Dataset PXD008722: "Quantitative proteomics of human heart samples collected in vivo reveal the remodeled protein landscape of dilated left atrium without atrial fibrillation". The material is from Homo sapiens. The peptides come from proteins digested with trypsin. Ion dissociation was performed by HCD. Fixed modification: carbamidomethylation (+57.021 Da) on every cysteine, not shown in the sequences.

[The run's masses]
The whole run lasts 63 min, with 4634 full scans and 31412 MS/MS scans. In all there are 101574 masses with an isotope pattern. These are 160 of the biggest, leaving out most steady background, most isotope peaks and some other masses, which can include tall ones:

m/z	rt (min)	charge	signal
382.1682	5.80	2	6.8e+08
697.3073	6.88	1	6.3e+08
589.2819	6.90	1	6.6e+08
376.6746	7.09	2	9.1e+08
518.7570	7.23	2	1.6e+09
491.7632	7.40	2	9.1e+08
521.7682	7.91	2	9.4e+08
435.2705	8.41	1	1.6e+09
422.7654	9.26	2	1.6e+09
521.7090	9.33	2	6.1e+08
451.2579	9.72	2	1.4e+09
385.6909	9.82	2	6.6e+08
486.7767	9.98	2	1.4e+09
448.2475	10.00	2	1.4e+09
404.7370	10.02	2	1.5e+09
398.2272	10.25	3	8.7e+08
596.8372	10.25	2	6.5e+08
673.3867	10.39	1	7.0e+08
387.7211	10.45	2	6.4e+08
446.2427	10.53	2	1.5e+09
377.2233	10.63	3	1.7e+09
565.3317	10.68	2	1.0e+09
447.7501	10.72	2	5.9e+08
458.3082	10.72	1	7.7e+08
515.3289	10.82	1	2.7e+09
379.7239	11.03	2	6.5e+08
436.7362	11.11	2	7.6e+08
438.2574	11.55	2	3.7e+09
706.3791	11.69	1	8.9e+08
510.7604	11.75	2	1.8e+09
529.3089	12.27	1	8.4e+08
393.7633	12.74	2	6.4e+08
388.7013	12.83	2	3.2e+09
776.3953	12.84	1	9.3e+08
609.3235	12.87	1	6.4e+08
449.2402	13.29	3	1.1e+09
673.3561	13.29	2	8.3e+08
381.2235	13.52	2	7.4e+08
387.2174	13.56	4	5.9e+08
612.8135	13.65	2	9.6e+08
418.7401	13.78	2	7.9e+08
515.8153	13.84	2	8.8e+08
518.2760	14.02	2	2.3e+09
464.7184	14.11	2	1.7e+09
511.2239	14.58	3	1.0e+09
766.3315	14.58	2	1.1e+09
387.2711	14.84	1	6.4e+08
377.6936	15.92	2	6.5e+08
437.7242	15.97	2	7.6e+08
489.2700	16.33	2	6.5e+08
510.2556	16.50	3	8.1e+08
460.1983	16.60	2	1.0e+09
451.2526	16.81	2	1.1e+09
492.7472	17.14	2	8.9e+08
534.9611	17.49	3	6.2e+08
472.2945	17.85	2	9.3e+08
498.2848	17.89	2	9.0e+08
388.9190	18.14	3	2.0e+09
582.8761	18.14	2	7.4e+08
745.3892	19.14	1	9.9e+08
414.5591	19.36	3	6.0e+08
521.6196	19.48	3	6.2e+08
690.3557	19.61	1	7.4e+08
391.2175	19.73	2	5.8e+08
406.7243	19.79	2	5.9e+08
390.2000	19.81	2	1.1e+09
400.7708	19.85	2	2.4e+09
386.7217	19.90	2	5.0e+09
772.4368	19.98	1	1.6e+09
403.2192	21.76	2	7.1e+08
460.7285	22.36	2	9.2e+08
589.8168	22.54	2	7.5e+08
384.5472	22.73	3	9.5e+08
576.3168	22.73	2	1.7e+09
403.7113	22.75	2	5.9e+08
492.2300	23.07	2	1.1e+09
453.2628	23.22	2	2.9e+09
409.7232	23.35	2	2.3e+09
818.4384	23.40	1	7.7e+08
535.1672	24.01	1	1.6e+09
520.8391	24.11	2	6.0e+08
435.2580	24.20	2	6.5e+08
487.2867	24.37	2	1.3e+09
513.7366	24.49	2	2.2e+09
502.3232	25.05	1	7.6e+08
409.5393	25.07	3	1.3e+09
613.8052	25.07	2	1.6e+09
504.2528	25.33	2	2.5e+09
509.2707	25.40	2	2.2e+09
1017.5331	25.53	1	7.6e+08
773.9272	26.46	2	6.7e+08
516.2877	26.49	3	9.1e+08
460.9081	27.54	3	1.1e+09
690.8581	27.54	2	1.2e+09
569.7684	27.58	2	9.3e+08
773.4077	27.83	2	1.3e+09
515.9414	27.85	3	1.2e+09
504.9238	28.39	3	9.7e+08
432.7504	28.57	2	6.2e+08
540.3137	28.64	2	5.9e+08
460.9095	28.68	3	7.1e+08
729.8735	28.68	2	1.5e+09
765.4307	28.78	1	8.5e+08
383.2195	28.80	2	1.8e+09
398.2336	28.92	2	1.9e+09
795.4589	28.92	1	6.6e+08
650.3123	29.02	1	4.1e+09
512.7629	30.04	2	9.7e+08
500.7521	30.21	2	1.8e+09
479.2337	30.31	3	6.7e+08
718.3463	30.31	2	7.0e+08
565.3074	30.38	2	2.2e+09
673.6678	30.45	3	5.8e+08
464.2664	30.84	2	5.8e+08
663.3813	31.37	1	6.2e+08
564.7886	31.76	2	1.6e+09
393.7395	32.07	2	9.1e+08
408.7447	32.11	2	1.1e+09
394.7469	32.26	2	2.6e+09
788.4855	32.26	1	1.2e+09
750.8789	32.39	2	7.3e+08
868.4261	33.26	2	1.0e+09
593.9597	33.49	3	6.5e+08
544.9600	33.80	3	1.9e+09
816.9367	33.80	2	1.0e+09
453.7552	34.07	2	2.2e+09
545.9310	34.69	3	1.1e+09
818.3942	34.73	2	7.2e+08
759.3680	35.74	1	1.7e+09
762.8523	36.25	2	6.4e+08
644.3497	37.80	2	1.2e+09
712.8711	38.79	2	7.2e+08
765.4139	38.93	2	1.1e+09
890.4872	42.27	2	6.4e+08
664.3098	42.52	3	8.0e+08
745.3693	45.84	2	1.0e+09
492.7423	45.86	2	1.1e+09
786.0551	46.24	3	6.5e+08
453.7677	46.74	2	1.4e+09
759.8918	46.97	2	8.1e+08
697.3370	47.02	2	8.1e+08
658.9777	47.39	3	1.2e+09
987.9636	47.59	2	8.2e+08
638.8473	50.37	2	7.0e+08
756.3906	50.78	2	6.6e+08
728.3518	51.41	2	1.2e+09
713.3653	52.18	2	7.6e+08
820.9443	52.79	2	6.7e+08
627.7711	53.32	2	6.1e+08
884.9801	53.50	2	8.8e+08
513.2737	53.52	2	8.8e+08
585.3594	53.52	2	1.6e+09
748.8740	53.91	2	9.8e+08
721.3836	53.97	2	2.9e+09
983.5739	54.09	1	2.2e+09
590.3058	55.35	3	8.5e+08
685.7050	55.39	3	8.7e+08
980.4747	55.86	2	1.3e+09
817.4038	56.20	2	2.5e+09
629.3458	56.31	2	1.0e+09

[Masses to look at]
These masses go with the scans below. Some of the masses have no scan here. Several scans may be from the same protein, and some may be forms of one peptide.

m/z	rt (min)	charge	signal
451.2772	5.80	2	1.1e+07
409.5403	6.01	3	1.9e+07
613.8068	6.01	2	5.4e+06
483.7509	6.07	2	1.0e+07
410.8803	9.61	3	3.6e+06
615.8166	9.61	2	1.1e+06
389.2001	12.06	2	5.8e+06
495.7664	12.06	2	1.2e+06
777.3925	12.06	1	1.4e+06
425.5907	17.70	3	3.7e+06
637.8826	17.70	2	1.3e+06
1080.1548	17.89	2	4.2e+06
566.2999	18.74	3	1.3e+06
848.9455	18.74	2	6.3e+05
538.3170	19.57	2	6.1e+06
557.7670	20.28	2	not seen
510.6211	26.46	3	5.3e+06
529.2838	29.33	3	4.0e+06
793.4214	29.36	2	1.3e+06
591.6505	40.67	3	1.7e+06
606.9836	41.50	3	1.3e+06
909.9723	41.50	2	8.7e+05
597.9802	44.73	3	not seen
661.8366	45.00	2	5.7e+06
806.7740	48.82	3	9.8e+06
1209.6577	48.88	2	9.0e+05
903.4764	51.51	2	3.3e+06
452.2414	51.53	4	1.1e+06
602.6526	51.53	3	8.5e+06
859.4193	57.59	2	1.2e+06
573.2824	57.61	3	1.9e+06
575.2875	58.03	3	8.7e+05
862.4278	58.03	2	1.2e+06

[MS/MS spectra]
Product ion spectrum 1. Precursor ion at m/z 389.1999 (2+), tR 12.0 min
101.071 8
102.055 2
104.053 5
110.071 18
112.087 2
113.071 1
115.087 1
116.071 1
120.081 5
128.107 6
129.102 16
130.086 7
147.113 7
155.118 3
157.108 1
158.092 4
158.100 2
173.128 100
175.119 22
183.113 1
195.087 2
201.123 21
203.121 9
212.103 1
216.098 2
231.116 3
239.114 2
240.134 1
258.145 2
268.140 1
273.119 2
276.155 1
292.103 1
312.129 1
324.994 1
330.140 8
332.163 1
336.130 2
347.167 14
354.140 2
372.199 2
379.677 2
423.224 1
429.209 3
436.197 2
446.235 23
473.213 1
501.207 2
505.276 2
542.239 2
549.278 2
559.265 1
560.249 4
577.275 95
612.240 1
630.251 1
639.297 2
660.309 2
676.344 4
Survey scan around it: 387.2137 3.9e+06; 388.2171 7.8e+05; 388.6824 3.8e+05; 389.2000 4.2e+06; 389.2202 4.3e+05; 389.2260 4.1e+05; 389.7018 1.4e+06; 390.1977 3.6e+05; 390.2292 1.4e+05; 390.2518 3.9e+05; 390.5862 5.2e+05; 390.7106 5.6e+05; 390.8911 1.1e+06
Marked peaks: 175.12 is y1; 347.17 is y3; 446.24 is y4; 577.28 is y5; 676.34 is y6; 201.12 is b2; 332.16 is b3; 157.11 is y1-H2O; 158.09 is y1-NH3; 273.12 is y2-NH3; 330.14 is y3-NH3; 429.21 is y4-NH3; 559.27 is y5-H2O; 560.25 is y5-NH3; 183.11 is b2-H2O; 173.13 is a2; 203.12 is VM-CO internal; 231.12 is VM internal; 104.05 is immonium M; 112.09 is immonium R-NH3
Candidate peptides:
1) TVMVGDR, probability 99%
From: Glycerol-3-phosphate phosphatase (PGP, A6NDG6)

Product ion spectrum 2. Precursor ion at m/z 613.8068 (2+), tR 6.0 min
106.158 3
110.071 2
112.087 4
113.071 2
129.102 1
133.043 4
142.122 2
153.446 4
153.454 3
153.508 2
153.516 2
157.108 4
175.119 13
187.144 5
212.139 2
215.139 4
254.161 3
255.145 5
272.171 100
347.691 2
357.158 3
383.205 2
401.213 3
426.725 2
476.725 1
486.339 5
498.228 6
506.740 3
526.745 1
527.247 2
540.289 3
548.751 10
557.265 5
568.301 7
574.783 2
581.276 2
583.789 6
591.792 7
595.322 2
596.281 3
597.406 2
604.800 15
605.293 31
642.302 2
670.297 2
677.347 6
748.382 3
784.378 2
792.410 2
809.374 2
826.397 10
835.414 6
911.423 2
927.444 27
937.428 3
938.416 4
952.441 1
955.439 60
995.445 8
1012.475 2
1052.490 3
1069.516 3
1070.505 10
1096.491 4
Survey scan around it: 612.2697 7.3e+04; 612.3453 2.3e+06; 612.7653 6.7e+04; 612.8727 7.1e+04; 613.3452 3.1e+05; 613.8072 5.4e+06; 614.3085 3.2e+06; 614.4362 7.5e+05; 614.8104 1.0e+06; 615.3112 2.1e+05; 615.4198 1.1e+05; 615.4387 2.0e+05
Marked peaks: 175.12 is y1; 272.17 is y2; 401.21 is y3; 347.69 is y5^2; 383.21 is y6^2; 426.73 is y7^2; 1012.48 is y8; 506.74 is y8^2; 557.27 is y9^2; 215.14 is b2; 670.30 is b6; 826.40 is b7; 955.44 is b8; 1052.49 is b9; 526.75 is b9^2; 157.11 is y1-H2O; 254.16 is y2-H2O; 255.15 is y2-NH3; 540.29 is y4-NH3; 677.35 is y5-NH3; 748.38 is y6-NH3; 835.41 is y7-NH3; 995.45 is y8-NH3; 498.23 is y8-NH3^2; 1096.49 is y9-NH3; 548.75 is y9-NH3^2; 357.16 is b3-H2O; 809.37 is b7-NH3; 937.43 is b8-H2O; 938.42 is b8-NH3; 187.14 is a2; 642.30 is a6; 927.44 is a8; 604.80 is precursor-H2O^2; 605.29 is precursor-NH3^2; 110.07 is immonium H; 112.09 is immonium R-NH3; 133.04 is immonium C(cam)
Candidate peptides:
1) ITCSAHREPR, probability 99%
From: Scavenger receptor cysteine-rich type 1 protein M130 (CD163, Q86VB7)

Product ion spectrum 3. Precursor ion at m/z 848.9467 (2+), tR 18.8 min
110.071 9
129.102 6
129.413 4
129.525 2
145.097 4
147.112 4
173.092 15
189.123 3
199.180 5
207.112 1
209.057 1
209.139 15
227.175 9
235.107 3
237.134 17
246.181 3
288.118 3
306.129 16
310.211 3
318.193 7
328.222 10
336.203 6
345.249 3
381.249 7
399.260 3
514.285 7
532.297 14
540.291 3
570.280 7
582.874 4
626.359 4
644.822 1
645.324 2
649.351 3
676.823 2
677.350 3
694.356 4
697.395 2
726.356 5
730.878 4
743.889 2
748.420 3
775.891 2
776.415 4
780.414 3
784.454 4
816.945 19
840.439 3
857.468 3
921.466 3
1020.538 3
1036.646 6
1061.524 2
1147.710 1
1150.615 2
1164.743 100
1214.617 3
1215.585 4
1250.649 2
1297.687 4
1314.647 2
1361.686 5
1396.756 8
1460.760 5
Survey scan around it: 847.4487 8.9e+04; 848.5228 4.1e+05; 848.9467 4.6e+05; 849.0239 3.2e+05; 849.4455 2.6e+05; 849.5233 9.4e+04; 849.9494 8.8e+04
Marked peaks: 147.11 is y1; 246.18 is y2; 345.25 is y3; 921.47 is y8; 1020.54 is y9; 1214.62 is y11; 1361.69 is y12; 1460.76 is y13; 730.88 is y13^2; 780.41 is y14^2; 237.13 is b2; 336.20 is b3; 540.29 is b5; 677.35 is b6; 776.42 is b7; 676.82 is b12^2; 726.36 is b13^2; 775.89 is b14^2; 129.10 is y1-H2O; 328.22 is y3-NH3; 857.47 is y8-CH4SO; 1150.62 is y11-CH4SO; 1297.69 is y12-CH4SO; 1396.76 is y13-CH4SO; 318.19 is b3-H2O; 209.14 is a2; 649.35 is a6; 748.42 is a7; 816.95 is precursor-CH4SO^2; 110.07 is immonium H
Candidate peptides:
1) HVVFGHVKEGM[Oxidation]DVVK, probability 99%
From: Peptidyl-prolyl cis-trans isomerase F, mitochondrial (PPIF, P30405)

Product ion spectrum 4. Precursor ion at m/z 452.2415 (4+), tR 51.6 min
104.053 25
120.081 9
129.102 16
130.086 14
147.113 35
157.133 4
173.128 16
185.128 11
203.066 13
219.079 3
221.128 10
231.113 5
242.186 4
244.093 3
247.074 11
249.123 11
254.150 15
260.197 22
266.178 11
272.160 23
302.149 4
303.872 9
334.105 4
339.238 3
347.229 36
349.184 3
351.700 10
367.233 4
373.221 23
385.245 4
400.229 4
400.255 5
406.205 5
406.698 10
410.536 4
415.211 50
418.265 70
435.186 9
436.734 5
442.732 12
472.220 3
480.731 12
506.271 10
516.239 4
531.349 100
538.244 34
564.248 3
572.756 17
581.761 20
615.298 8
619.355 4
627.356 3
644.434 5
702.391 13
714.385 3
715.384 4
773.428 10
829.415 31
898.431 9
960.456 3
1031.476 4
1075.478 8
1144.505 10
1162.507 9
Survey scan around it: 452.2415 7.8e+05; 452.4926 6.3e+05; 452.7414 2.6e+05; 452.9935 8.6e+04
Marked peaks: 147.11 is y1; 260.20 is y2; 347.23 is y3; 418.27 is y4; 531.35 is y5; 266.18 is y5^2; 644.43 is y6; 400.23 is b3; 627.36 is b5; 714.39 is b6; 829.42 is b7; 415.21 is b7^2; 960.46 is b8; 480.73 is b8^2; 1075.48 is b9; 538.24 is b9^2; 1162.51 is b10; 581.76 is b10^2; 129.10 is y1-H2O; 130.09 is y1-NH3; 242.19 is y2-H2O; 400.26 is y4-H2O; 349.18 is b6-NH3^2; 406.21 is b7-H2O^2; 406.70 is b7-NH3^2; 472.22 is b8-NH3^2; 1144.51 is b10-H2O; 572.76 is b10-H2O^2; 157.13 is LA-CO internal; 185.13 is LA internal; 203.07 is SD internal; 219.08 is DM-CO internal; 247.07 is DM internal; 254.15 is LAS-H2O internal; 272.16 is LAS internal; 334.11 is SDM internal; 385.25 is SILA internal; 104.05 is immonium M
Candidate peptides:
1) RKDLNSDMDSILASLK, probability 99%
From: Trifunctional enzyme subunit alpha, mitochondrial (HADHA, P40939)

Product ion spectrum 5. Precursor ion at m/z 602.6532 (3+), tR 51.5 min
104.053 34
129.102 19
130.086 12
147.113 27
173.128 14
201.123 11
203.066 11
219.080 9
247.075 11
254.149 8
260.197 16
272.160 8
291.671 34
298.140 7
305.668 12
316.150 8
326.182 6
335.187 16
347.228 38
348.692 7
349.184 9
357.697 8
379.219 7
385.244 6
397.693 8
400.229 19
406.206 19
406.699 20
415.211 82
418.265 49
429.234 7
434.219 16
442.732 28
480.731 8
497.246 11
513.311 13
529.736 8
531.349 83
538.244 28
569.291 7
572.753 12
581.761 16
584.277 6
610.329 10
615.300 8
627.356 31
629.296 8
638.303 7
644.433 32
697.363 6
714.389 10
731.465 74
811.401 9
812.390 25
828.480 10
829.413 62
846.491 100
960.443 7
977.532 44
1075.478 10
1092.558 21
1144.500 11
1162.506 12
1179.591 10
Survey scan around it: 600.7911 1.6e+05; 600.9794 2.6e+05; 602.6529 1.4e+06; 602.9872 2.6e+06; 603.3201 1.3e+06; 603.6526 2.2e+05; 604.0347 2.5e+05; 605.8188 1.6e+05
The same neutral mass as scan 4, in a different charge state and at about the same time. Recurring here: scan 4's b10, b10^2, y1, y2, y3, y4, y5 and y6.
Marked peaks: 147.11 is y1; 260.20 is y2; 347.23 is y3; 418.27 is y4; 531.35 is y5; 644.43 is y6; 731.47 is y7; 846.49 is y8; 977.53 is y9; 1092.56 is y10; 1179.59 is y11; 400.23 is b3; 513.31 is b4; 627.36 is b5; 714.39 is b6; 357.70 is b6^2; 829.41 is b7; 415.21 is b7^2; 480.73 is b8^2; 1075.48 is b9; 538.24 is b9^2; 1162.51 is b10; 581.76 is b10^2; 638.30 is b11^2; 129.10 is y1-H2O; 130.09 is y1-NH3; 201.12 is y4-NH3^2; 828.48 is y8-H2O; 610.33 is b5-NH3; 305.67 is b5-NH3^2; 697.36 is b6-NH3; 348.69 is b6-H2O^2; 349.18 is b6-NH3^2; 811.40 is b7-H2O; 812.39 is b7-NH3; 406.21 is b7-H2O^2; 406.70 is b7-NH3^2; 529.74 is b9-NH3^2; 1144.50 is b10-H2O; 572.75 is b10-H2O^2; 629.30 is b11-H2O^2; 203.07 is SD internal; 219.08 is DM-CO internal; 247.08 is DM internal; 254.15 is LAS-H2O internal; 272.16 is LAS internal; 298.14 is DSI-H2O internal; 316.15 is DSI internal; 385.24 is SILA internal; 429.23 is DSIL internal; 104.05 is immonium M
Candidate peptides:
1) RKDLNSDMDSILASLK, probability 99%
From: Trifunctional enzyme subunit alpha, mitochondrial (HADHA, P40939)

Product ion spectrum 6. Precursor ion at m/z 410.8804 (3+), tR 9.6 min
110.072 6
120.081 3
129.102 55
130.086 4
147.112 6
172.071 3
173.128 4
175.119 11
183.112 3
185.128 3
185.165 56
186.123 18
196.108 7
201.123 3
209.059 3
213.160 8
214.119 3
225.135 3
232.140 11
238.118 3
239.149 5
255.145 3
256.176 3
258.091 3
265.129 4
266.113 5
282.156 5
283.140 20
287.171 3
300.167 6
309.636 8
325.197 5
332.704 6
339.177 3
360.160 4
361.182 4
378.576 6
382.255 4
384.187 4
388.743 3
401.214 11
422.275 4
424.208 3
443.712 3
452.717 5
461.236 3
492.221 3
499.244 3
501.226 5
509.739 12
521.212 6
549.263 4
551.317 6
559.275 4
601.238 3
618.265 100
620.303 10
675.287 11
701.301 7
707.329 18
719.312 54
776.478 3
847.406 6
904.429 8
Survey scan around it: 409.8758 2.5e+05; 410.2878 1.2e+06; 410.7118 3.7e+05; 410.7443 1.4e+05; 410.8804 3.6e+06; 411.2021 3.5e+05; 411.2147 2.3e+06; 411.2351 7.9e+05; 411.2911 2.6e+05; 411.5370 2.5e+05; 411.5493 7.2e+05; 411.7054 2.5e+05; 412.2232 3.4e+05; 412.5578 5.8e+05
Marked peaks: 175.12 is y1; 232.14 is y2; 361.18 is y3; 521.21 is y4; 618.27 is y5; 309.64 is y5^2; 719.31 is y6; 360.16 is y6^2; 847.41 is y7; 424.21 is y7^2; 904.43 is y8; 452.72 is y8^2; 509.74 is y9^2; 559.28 is y10^2; 213.16 is b2; 601.24 is y5-NH3; 701.30 is y6-H2O; 443.71 is y8-H2O^2; 501.23 is y9-NH3^2; 185.17 is a2; 172.07 is NG internal; 186.12 is GK internal; 214.12 is VN internal; 258.09 is PC internal; 287.17 is GKT internal; 300.17 is NGK internal; 401.21 is NGKT internal
Candidate peptides:
1) LVNGKTPCEGR, probability 99%
From: Scavenger receptor cysteine-rich type 1 protein M130 (CD163, Q86VB7)

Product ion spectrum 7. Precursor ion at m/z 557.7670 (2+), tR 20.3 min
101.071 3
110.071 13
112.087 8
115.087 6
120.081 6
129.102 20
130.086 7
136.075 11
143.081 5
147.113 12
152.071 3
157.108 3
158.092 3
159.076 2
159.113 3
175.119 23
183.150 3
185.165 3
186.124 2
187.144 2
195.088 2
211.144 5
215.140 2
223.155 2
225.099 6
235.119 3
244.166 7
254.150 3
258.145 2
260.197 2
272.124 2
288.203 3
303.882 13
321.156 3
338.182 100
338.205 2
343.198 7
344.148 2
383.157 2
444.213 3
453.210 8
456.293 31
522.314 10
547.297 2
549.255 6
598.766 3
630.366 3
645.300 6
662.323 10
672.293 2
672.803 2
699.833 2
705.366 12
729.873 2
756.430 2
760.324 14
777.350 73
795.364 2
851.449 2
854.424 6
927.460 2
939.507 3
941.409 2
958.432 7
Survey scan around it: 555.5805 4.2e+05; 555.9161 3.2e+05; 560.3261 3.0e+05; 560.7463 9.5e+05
Marked peaks: 175.12 is y1; 338.18 is y2; 453.21 is y3; 795.36 is y6; 958.43 is y7; 547.30 is b4; 662.32 is b5; 777.35 is b6; 157.11 is y1-H2O; 158.09 is y1-NH3; 321.16 is y2-NH3; 941.41 is y7-NH3; 645.30 is b5-NH3; 760.32 is b6-NH3; 549.26 is precursor-NH3^2; 344.15 is LDD internal; 112.09 is immonium R-NH3; 136.08 is immonium Y
Candidate peptides:
1) RYNLDDYR, probability 99%
From: E3 ubiquitin-protein ligase UBR4 (UBR4, Q5T4S7)

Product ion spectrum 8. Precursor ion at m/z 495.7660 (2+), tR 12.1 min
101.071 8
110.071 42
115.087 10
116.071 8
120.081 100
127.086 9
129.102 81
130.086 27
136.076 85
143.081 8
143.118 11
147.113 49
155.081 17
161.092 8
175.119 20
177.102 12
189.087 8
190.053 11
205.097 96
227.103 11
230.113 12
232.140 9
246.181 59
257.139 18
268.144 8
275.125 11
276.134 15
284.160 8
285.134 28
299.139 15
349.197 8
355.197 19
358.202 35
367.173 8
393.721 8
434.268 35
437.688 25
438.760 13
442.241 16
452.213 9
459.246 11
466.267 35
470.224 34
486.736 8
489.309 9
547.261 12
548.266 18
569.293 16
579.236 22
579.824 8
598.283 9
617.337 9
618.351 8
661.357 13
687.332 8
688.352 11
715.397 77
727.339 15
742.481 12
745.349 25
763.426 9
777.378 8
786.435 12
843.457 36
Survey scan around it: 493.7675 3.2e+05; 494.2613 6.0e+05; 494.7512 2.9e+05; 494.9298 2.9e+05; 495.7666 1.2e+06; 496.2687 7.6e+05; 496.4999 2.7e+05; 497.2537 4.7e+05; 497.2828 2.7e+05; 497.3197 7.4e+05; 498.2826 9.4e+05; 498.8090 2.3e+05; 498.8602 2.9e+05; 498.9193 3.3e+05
Marked peaks: 147.11 is y1; 246.18 is y2; 618.35 is y5; 715.40 is y6; 358.20 is y6^2; 786.44 is y7; 393.72 is y7^2; 843.46 is y8; 205.10 is b2; 276.13 is b3; 745.35 is b7; 129.10 is y1-H2O; 130.09 is y1-NH3; 349.20 is y6-H2O^2; 727.34 is b7-H2O; 177.10 is a2; 227.10 is PQ[Deamidated] internal; 355.20 is PQ[Deamidated]K internal; 470.22 is PQ[Deamidated]KD internal; 569.29 is PQ[Deamidated]KDV internal; 120.08 is immonium F
Candidate peptides:
1) FGAPQ[Deamidated]KDVK, probability 98%
From: Trifunctional enzyme subunit alpha, mitochondrial (HADHA, P40939)

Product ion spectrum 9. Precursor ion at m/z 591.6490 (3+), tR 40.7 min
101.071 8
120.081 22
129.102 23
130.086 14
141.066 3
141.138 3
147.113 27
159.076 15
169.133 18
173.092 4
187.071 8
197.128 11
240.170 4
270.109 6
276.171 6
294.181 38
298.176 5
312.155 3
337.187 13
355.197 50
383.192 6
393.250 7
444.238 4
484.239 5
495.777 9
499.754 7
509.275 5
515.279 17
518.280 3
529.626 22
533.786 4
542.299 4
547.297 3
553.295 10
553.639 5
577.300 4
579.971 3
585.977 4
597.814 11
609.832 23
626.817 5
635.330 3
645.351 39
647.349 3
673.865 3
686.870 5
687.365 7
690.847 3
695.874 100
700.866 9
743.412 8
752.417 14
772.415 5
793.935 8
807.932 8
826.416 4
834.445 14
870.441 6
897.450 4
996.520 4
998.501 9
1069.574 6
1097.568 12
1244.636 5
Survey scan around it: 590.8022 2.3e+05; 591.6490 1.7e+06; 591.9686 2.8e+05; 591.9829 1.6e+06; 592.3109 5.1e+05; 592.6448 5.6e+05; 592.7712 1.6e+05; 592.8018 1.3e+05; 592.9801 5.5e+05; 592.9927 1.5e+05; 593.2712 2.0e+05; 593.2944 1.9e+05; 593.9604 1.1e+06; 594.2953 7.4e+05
Marked peaks: 147.11 is y1; 294.18 is y2; 393.25 is y3; 197.13 is y3^2; 834.45 is y7; 495.78 is y8^2; 553.30 is y9^2; 609.83 is y10^2; 645.35 is y11^2; 695.87 is y12^2; 752.42 is y13^2; 793.94 is y14^2; 529.63 is y14^3; 187.07 is b2; 270.11 is b3; 383.19 is b4; 484.24 is b5; 626.82 is b12^2; 690.85 is b13^2; 129.10 is y1-H2O; 130.09 is y1-NH3; 276.17 is y2-H2O; 686.87 is y12-H2O^2; 687.37 is y12-NH3^2; 743.41 is y13-H2O^2; 159.08 is a2; 355.20 is a4; 585.98 is precursor-NH3^3; 173.09 is TA internal; 298.18 is T[Dehydrated]LT internal; 101.07 is immonium Q; 120.08 is immonium F
Candidate peptides:
1) DAT[Dehydrated]LTALDRGQQQVFK, probability 75%
2) DATLT[Dehydrated]ALDRGQQQVFK, probability 15%
From: Trifunctional enzyme subunit alpha, mitochondrial (HADHA, P40939)

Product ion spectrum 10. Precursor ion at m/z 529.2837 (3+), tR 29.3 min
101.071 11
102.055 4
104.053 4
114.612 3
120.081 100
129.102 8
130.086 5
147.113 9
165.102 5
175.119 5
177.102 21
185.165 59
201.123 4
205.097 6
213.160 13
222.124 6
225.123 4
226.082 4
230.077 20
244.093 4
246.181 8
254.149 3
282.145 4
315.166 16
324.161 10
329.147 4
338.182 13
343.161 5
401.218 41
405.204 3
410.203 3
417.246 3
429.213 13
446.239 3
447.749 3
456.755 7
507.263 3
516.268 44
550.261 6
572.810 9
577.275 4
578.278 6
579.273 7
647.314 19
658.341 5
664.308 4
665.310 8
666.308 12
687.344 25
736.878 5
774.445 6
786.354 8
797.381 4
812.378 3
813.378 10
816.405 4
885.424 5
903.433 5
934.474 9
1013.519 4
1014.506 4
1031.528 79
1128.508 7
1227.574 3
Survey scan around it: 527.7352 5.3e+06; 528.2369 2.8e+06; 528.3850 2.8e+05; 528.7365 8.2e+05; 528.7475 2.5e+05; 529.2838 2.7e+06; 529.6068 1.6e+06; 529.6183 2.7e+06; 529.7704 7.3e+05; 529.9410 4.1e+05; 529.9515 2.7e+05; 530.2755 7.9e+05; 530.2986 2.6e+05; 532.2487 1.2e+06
Marked peaks: 147.11 is y1; 246.18 is y2; 774.45 is y7; 934.47 is y8; 1031.53 is y9; 516.27 is y9^2; 572.81 is y10^2; 687.34 is y13^2; 736.88 is y14^2; 213.16 is b2; 129.10 is y1-H2O; 130.09 is y1-NH3; 1013.52 is y9-H2O; 1014.51 is y9-NH3; 507.26 is y9-H2O^2; 185.17 is a2; 230.08 is GGD internal; 329.15 is VGGD internal; 343.16 is GGDI internal; 102.06 is immonium E
Candidate peptides:
1) LVGGDIPCSGRVEVK, probability 99%
From: Scavenger receptor cysteine-rich type 1 protein M130 (CD163, Q86VB7)

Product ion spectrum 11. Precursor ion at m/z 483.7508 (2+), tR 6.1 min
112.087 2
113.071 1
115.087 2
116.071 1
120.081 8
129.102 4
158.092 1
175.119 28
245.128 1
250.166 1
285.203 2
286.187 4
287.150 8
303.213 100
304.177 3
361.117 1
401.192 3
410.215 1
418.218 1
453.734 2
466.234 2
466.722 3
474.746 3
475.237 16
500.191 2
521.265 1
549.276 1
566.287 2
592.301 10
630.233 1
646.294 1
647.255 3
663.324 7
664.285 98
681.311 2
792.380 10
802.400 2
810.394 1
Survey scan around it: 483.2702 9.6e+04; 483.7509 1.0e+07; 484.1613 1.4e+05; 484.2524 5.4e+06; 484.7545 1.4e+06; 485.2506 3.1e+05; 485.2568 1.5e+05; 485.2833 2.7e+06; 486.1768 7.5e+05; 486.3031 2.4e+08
Marked peaks: 175.12 is y1; 303.21 is y2; 549.28 is y4; 663.32 is y5; 410.22 is y6^2; 304.18 is b2; 418.22 is b3; 664.29 is b5; 792.38 is b6; 158.09 is y1-NH3; 285.20 is y2-H2O; 286.19 is y2-NH3; 646.29 is y5-NH3; 802.40 is y6-NH3; 287.15 is b2-NH3; 401.19 is b3-NH3; 647.26 is b5-NH3; 474.75 is precursor-H2O^2; 475.24 is precursor-NH3^2; 361.12 is NMD internal; 112.09 is immonium R-NH3; 120.08 is immonium F
Candidate peptides:
1) FRNMDKR, probability 99%
From: Actin-related protein 2/3 complex subunit 1A (ARPC1A, Q92747)

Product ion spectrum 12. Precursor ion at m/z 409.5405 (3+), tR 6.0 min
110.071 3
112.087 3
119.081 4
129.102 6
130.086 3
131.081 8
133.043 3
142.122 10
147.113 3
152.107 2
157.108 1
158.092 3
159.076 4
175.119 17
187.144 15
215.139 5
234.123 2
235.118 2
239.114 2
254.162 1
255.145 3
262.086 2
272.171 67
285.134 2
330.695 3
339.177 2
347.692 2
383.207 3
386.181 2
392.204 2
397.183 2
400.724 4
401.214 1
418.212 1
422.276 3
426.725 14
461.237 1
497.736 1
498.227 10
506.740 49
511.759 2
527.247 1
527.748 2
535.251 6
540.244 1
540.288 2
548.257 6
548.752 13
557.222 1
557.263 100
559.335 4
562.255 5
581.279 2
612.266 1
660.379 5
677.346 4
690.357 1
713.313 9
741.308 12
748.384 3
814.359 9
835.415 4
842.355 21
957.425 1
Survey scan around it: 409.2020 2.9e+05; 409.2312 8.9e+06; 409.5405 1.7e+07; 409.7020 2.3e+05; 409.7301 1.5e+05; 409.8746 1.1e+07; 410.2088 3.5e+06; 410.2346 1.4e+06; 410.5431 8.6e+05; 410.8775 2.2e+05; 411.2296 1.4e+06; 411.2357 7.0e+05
Same neutral mass as scan 2, in a different charge state and at about the same time. Shared peaks include that scan's y1, y2, y3, y5^2, y6^2, y7^2, y8^2 and y9^2.
Marked peaks: 175.12 is y1; 272.17 is y2; 401.21 is y3; 347.69 is y5^2; 383.21 is y6^2; 426.73 is y7^2; 506.74 is y8^2; 557.26 is y9^2; 215.14 is b2; 157.11 is y1-H2O; 158.09 is y1-NH3; 254.16 is y2-H2O; 255.15 is y2-NH3; 540.29 is y4-NH3; 677.35 is y5-NH3; 339.18 is y5-NH3^2; 748.38 is y6-NH3; 835.42 is y7-NH3; 418.21 is y7-NH3^2; 497.74 is y8-H2O^2; 498.23 is y8-NH3^2; 548.26 is y9-H2O^2; 548.75 is y9-NH3^2; 187.14 is a2; 131.08 is SA-CO internal; 159.08 is SA internal; 262.09 is TC internal; 110.07 is immonium H; 112.09 is immonium R-NH3; 133.04 is immonium C(cam)
Candidate peptides:
1) ITCSAHREPR, probability 99%
From: Scavenger receptor cysteine-rich type 1 protein M130 (CD163, Q86VB7)

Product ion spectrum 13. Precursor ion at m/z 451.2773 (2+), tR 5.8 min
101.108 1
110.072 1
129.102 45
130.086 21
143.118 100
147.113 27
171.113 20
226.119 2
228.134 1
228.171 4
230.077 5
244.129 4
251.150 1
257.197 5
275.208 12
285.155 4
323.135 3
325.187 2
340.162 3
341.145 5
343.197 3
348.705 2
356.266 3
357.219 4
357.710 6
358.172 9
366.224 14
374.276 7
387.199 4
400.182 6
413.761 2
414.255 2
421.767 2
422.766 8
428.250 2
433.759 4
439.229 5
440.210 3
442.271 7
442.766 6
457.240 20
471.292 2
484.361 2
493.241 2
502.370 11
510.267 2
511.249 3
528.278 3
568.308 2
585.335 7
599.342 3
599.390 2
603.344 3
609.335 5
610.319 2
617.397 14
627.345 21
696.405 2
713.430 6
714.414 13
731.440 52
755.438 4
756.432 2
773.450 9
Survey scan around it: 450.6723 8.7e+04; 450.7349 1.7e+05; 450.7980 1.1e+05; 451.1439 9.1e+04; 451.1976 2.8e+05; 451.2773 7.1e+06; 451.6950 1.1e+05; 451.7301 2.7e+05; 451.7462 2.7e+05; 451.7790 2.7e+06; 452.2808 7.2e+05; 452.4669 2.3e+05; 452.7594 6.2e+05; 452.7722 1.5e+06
Marked peaks: 147.11 is y1; 275.21 is y2; 374.28 is y3; 502.37 is y4; 617.40 is y5; 731.44 is y6; 366.22 is y6^2; 422.77 is y7^2; 171.11 is b2; 285.16 is b3; 400.18 is b4; 528.28 is b5; 627.35 is b6; 755.44 is b7; 129.10 is y1-H2O; 130.09 is y1-NH3; 257.20 is y2-H2O; 356.27 is y3-H2O; 484.36 is y4-H2O; 599.39 is y5-H2O; 713.43 is y6-H2O; 714.41 is y6-NH3; 357.22 is y6-H2O^2; 357.71 is y6-NH3^2; 413.76 is y7-H2O^2; 414.26 is y7-NH3^2; 510.27 is b5-H2O; 511.25 is b5-NH3; 609.34 is b6-H2O; 610.32 is b6-NH3; 143.12 is a2; 442.27 is precursor-H2O^2; 442.77 is precursor-NH3^2; 228.13 is LN internal; 228.17 is KV internal; 230.08 is ND internal; 244.13 is DK internal; 343.20 is DKV internal; 358.17 is NDK internal; 457.24 is NDKV internal; 471.29 is DKVK internal; 101.11 is immonium K
Candidate peptides:
1) GLNDKVKK, probability 99%
From: Trifunctional enzyme subunit alpha, mitochondrial (HADHA, P40939)

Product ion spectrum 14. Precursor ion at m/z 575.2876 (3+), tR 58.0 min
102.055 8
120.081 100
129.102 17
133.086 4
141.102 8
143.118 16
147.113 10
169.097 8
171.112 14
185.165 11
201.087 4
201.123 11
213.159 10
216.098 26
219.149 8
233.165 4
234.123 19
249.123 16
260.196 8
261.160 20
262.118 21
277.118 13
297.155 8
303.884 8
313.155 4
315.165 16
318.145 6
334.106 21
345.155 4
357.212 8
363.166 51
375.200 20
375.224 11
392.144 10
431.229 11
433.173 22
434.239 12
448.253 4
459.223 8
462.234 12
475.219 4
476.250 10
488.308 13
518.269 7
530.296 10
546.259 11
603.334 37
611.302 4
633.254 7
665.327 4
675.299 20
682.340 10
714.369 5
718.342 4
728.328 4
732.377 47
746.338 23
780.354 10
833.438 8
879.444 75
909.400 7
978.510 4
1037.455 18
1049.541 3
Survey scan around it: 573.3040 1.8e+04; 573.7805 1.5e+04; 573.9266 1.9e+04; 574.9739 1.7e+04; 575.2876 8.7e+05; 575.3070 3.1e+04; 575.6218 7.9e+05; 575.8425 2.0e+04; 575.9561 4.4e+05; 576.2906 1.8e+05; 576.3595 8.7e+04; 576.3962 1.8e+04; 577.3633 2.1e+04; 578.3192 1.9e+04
Marked peaks: 147.11 is y1; 260.20 is y2; 375.22 is y3; 488.31 is y4; 603.33 is y5; 732.38 is y6; 879.44 is y7; 978.51 is y8; 1049.54 is y9; 334.11 is b3; 433.17 is b4; 546.26 is b5; 675.30 is b6; 746.34 is b7; 129.10 is y1-H2O; 357.21 is y3-H2O; 714.37 is y6-H2O; 611.30 is b6-CH4SO; 682.34 is b7-CH4SO; 728.33 is b7-H2O; 718.34 is a7; 143.12 is AV-CO internal; 171.11 is AV internal; 185.17 is VI-CO internal; 201.09 is EA internal; 213.16 is VI internal; 249.12 is FE-CO internal; 277.12 is FE internal; 392.14 is FED internal; 475.22 is DM[Oxidation]VI internal; 102.06 is immonium E; 120.08 is immonium F
Candidate peptides:
1) ADM[Oxidation]VIEAVFEDLS[Formyl]LK, probability 90%
From: Trifunctional enzyme subunit alpha, mitochondrial (HADHA, P40939)

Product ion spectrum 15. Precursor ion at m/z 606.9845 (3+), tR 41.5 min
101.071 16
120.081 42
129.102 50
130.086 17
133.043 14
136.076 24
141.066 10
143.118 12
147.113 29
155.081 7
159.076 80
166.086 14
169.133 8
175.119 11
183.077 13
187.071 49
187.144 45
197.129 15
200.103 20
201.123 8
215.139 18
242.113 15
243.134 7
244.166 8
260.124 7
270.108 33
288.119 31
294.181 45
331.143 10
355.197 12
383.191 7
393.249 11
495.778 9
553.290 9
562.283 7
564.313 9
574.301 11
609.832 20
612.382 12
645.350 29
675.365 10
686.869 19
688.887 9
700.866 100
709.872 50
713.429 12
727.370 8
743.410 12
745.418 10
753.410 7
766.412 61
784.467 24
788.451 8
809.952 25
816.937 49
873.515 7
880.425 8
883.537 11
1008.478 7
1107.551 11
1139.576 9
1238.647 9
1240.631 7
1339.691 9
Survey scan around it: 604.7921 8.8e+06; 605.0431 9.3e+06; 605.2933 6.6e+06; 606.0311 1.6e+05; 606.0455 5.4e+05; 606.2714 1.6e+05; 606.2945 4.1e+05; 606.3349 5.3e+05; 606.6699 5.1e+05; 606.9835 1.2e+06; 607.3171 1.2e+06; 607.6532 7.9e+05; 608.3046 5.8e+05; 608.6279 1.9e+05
Marked peaks: 147.11 is y1; 294.18 is y2; 393.25 is y3; 197.13 is y3^2; 495.78 is y8^2; 553.29 is y9^2; 609.83 is y10^2; 645.35 is y11^2; 709.87 is y12^2; 766.41 is y13^2; 816.94 is y14^2; 187.07 is b2; 288.12 is b3; 129.10 is y1-H2O; 130.09 is y1-NH3; 700.87 is y12-H2O^2; 270.11 is b3-H2O; 383.19 is b4-H2O; 159.08 is a2; 260.12 is a3; 187.14 is TL-CO internal; 215.14 is TL internal; 243.13 is LT[Formyl] internal; 101.07 is immonium Q; 120.08 is immonium F
Candidate peptides:
1) DATLT[Formyl]ALDRGQQQVFK, probability 90%
From: Trifunctional enzyme subunit alpha, mitochondrial (HADHA, P40939)

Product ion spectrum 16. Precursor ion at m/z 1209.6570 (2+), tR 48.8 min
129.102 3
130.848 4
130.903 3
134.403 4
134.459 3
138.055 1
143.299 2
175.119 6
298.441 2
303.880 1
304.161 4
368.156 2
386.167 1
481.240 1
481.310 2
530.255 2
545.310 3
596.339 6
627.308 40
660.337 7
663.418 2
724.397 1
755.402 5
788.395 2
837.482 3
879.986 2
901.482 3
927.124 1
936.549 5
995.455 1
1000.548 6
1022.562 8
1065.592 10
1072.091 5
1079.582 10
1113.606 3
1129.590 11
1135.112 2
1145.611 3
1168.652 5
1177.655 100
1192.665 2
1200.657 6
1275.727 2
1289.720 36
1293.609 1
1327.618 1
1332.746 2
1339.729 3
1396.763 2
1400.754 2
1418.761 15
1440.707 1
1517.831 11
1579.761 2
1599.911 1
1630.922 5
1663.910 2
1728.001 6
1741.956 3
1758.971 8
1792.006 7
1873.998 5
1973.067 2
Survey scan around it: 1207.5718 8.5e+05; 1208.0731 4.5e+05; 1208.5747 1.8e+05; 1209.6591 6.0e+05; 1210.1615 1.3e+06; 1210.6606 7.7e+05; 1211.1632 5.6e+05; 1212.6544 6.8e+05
Marked peaks: 175.12 is y1; 304.16 is y2; 530.26 is y4; 627.31 is y5; 755.40 is y6; 1022.56 is y9; 1079.58 is y10; 1192.67 is y11; 1289.72 is y12; 1418.76 is y13; 1517.83 is y14; 1630.92 is y15; 1758.97 is y16; 879.99 is y16^2; 1874.00 is y17; 1973.07 is y18; 1072.09 is y20^2; 1145.61 is y21^2; 545.31 is b5; 660.34 is b6; 788.40 is b7; 901.48 is b8; 1000.55 is b9; 1129.59 is b10; 1339.73 is b12; 1663.91 is b16; 1792.01 is b17; 1400.75 is y13-H2O; 1741.96 is y16-NH3; 1113.61 is y21-CH4SO^2; 481.31 is b5-CH4SO; 596.34 is b6-CH4SO; 724.40 is b7-CH4SO; 837.48 is b8-CH4SO; 936.55 is b9-CH4SO; 1065.59 is b10-CH4SO; 1275.73 is b12-CH4SO; 1332.75 is b13-CH4SO; 1599.91 is b16-CH4SO; 1728.00 is b17-CH4SO; 1177.66 is precursor-CH4SO^2; 1200.66 is precursor-H2O^2
Candidate peptides:
1) KM[Oxidation]GLVDQLVEPLGPGLKPPEER, probability 99%
From: Trifunctional enzyme subunit alpha, mitochondrial (HADHA, P40939)

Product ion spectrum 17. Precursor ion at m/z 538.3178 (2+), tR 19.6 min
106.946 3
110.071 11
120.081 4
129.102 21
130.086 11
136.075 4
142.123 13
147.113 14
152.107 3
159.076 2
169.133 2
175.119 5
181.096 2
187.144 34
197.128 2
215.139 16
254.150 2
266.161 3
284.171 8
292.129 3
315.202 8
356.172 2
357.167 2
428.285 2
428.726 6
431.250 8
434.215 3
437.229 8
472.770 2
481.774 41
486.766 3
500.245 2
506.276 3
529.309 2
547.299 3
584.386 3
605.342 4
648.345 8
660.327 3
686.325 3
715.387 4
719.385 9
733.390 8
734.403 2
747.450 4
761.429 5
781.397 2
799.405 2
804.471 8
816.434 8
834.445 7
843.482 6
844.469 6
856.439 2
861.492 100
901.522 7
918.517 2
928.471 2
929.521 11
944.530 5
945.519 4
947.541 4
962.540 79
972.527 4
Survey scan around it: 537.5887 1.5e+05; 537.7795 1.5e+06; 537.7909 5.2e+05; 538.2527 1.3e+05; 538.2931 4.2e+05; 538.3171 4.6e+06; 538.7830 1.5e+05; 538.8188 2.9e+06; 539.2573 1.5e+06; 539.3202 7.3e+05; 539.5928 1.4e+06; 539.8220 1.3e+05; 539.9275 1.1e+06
Marked peaks: 147.11 is y1; 315.20 is y3; 428.29 is y4; 584.39 is y5; 747.45 is y6; 804.47 is y7; 861.49 is y8; 431.25 is y8^2; 962.54 is y9; 481.77 is y9^2; 215.14 is b2; 648.35 is b6; 761.43 is b7; 929.52 is b9; 129.10 is y1-H2O; 130.09 is y1-NH3; 844.47 is y8-NH3; 944.53 is y9-H2O; 945.52 is y9-NH3; 472.77 is y9-H2O^2; 197.13 is b2-H2O; 254.15 is b3-H2O; 187.14 is a2; 901.52 is a9; 529.31 is precursor-H2O^2; 159.08 is TG internal; 434.22 is GGYR internal; 136.08 is immonium Y
Candidate peptides:
1) ITGGYRLPAK, probability 99%
From: ADP-ribose glycohydrolase MACROD1 (MACROD1, Q9BQ69)
Apparently also in the isolation window: FAHNVVTMR (2+), giving 175.12 is y1; 356.17 is b3; 506.28 is y4; 605.34 is y5; 719.39 is y6; 856.44 is y7

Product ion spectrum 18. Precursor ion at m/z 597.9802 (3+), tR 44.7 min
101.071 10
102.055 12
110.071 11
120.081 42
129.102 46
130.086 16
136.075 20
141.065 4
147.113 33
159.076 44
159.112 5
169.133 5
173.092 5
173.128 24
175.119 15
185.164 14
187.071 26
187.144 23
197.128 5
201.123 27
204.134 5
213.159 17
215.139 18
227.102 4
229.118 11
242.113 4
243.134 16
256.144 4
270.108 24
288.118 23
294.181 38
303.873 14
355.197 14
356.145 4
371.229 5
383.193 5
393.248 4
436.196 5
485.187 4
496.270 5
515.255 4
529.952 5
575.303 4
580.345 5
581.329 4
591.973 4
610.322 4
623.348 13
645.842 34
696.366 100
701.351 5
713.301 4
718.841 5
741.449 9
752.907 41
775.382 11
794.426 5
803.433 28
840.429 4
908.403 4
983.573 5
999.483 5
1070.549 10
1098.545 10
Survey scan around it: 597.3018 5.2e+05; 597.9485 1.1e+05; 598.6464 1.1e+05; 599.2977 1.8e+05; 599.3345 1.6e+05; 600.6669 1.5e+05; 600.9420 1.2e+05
Marked peaks: 147.11 is y1; 294.18 is y2; 393.25 is y3; 197.13 is y3^2; 496.27 is y8^2; 610.32 is y10^2; 645.84 is y11^2; 696.37 is y12^2; 752.91 is y13^2; 803.43 is y14^2; 187.07 is b2; 288.12 is b3; 129.10 is y1-H2O; 130.09 is y1-NH3; 794.43 is y14-H2O^2; 270.11 is b3-H2O; 383.19 is b4-H2O; 159.08 is a2; 591.97 is precursor-H2O^3; 173.09 is AT internal; 187.14 is TL-CO internal; 201.12 is LD-CO internal; 215.14 is TL internal; 229.12 is LD internal; 101.07 is immonium Q; 120.08 is immonium F
Candidate peptides:
1) DATLTALDRGQQ[Deamidated]QVFK, probability 40%
2) DATLTALDRGQQQ[Deamidated]VFK, probability 35%
3) DATLTALDRGQ[Deamidated]QQVFK, probability 20%
From: Trifunctional enzyme subunit alpha, mitochondrial (HADHA, P40939)

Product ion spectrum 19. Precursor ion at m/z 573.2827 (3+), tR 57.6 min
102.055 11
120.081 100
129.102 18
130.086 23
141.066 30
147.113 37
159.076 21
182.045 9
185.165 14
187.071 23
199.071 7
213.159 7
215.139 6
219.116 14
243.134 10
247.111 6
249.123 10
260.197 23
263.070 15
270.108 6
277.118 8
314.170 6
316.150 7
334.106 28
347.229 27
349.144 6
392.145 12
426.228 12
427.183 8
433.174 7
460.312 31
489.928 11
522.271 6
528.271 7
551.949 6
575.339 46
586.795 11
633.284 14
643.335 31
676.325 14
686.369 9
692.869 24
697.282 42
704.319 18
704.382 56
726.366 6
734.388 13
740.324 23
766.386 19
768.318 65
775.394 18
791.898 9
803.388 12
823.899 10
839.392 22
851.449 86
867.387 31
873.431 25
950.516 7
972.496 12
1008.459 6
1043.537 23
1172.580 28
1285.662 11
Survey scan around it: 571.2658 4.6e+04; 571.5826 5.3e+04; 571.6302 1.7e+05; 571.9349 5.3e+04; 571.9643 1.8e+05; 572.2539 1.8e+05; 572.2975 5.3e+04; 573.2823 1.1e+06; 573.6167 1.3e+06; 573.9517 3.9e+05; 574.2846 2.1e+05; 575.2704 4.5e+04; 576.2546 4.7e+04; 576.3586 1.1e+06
Compared with scan 14, the neutral mass is about 6.01 Da lighter. The peaks in common include that scan's b3, b4, y1 and y2.
Marked peaks: 147.11 is y1; 260.20 is y2; 347.23 is y3; 460.31 is y4; 575.34 is y5; 704.38 is y6; 851.45 is y7; 426.23 is y7^2; 950.52 is y8; 1172.58 is y10; 586.80 is y10^2; 1285.66 is y11; 643.34 is y11^2; 692.87 is y12^2; 766.39 is y13^2; 823.90 is y14^2; 187.07 is b2; 334.11 is b3; 433.17 is b4; 697.28 is b6; 768.32 is b7; 867.39 is b8; 129.10 is y1-H2O; 130.09 is y1-NH3; 686.37 is y6-H2O; 734.39 is y13-CH4SO^2; 791.90 is y14-CH4SO^2; 270.11 is b3-CH4SO; 633.28 is b6-CH4SO; 704.32 is b7-CH4SO; 803.39 is b8-CH4SO; 159.08 is a2; 740.32 is a7; 839.39 is a8; 551.95 is precursor-CH4SO^3; 185.17 is VI-CO internal; 213.16 is VI internal; 219.12 is M[Oxidation]V-CO internal; 247.11 is M[Oxidation]V internal; 249.12 is FE-CO internal; 263.07 is DM[Oxidation] internal; 277.12 is FE internal; 316.15 is DLS internal; 392.15 is FED internal; 102.06 is immonium E; 120.08 is immonium F
Candidate peptides:
1) ADM[Oxidation]VIEAVFEDLSLK with a sodium ion in place of a proton (+21.982 Da) (unlocalised), probability 90%
From: Trifunctional enzyme subunit alpha, mitochondrial (HADHA, P40939)

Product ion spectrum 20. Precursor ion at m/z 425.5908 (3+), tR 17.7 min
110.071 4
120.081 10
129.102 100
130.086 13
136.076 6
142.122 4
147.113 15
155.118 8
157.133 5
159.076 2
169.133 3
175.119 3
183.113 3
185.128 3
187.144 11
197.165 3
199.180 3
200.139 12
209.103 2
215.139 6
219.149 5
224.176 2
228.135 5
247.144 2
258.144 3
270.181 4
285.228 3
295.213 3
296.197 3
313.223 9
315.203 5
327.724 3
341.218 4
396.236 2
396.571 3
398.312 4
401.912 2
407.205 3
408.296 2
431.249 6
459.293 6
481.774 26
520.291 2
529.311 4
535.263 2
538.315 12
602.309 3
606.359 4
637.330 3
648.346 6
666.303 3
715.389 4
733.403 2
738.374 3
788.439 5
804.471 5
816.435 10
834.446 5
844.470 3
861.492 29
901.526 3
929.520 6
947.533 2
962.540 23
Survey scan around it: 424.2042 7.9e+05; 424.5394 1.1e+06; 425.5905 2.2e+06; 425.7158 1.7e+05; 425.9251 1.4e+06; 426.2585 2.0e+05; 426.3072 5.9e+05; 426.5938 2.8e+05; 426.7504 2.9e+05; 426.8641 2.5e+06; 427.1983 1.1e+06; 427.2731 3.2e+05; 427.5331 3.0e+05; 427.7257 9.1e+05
Against scan 17, the neutral mass is about 199.13 Da heavier. The peaks in common include scan 17's y1, y3, y7, y8, y8^2, y9 and y9^2.
Marked peaks: 147.11 is y1; 315.20 is y3; 804.47 is y7; 861.49 is y8; 431.25 is y8^2; 962.54 is y9; 481.77 is y9^2; 538.32 is y10^2; 401.91 is y11^3; 200.14 is b2; 313.22 is b3; 529.31 is b10^2; 129.10 is y1-H2O; 130.09 is y1-NH3; 844.47 is y8-NH3; 183.11 is b2-NH3; 295.21 is b3-H2O; 296.20 is b3-NH3; 285.23 is a3; 136.08 is immonium Y
Candidate peptides:
1) AKITGGYRLPAK, probability 99%
From: ADP-ribose glycohydrolase MACROD1 (MACROD1, Q9BQ69)

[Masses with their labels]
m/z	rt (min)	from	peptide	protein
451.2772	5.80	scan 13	GLNDKVKK	HADHA
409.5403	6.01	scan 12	ITCSAHREPR	CD163
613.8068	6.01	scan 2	ITCSAHREPR	CD163
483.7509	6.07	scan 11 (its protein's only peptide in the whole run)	FRNMDKR	ARPC1A (rests on one peptide)
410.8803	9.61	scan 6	LVNGKTPCEGR	CD163
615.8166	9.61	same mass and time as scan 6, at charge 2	LVNGKTPCEGR	CD163
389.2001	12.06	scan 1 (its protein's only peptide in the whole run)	TVMVGDR	PGP (rests on one peptide)
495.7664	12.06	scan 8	FGAPQ[Deamidated]KDVK	HADHA
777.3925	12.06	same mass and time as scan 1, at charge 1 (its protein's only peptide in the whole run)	TVMVGDR	PGP (rests on one peptide)
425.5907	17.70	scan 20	AKITGGYRLPAK	MACROD1
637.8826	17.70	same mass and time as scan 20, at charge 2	AKITGGYRLPAK	MACROD1
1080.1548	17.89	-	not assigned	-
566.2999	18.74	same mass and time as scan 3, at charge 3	HVVFGHVKEGM[Oxidation]DVVK	PPIF
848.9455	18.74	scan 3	HVVFGHVKEGM[Oxidation]DVVK	PPIF
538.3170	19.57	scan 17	ITGGYRLPAK	MACROD1
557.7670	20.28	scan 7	RYNLDDYR	UBR4
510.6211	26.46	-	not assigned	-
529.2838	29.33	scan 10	LVGGDIPCSGRVEVK	CD163
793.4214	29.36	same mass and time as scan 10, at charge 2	LVGGDIPCSGRVEVK	CD163
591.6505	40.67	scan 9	DAT[Dehydrated]LTALDRGQQQVFK (site uncertain)	HADHA
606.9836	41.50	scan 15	DATLT[Formyl]ALDRGQQQVFK	HADHA
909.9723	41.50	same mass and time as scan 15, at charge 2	DATLT[Formyl]ALDRGQQQVFK	HADHA
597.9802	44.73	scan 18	DATLTALDRGQQ[Deamidated]QVFK (site uncertain)	HADHA
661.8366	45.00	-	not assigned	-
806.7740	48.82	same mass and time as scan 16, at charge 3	KM[Oxidation]GLVDQLVEPLGPGLKPPEER	HADHA
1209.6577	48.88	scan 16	KM[Oxidation]GLVDQLVEPLGPGLKPPEER	HADHA
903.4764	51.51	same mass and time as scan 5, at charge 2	RKDLNSDMDSILASLK	HADHA
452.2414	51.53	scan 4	RKDLNSDMDSILASLK	HADHA
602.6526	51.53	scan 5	RKDLNSDMDSILASLK	HADHA
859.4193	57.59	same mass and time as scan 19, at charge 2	ADM[Oxidation]VIEAVFEDLSLK and a sodium ion in place of a proton (+21.982 Da), position not fixed by the fragments	HADHA
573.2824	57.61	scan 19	ADM[Oxidation]VIEAVFEDLSLK, carrying a sodium ion in place of a proton (+21.982 Da) at an undetermined site	HADHA
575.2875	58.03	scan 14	ADM[Oxidation]VIEAVFEDLS[Formyl]LK	HADHA
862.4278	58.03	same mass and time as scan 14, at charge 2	ADM[Oxidation]VIEAVFEDLS[Formyl]LK	HADHA

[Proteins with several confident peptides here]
- Scans 2, 6, 10 and 12: 3 peptides of Scavenger receptor cysteine-rich type 1 protein M130 (CD163, Q86VB7). These scans cover residues 470-494 and 585-595 of its 1156 residues.
- Scans 4, 5, 8, 9, 13, 14, 15, 16, 18 and 19: 6 peptides of Trifunctional enzyme subunit alpha, mitochondrial (HADHA, P40939). These scans cover residues 214-235, 354-362, 391-414, 441-455 and 645-660 of its 763 residues.
- Scans 17 and 20: 2 peptides of ADP-ribose glycohydrolase MACROD1 (MACROD1, Q9BQ69). These scans cover residues 210-221 of its 325 residues.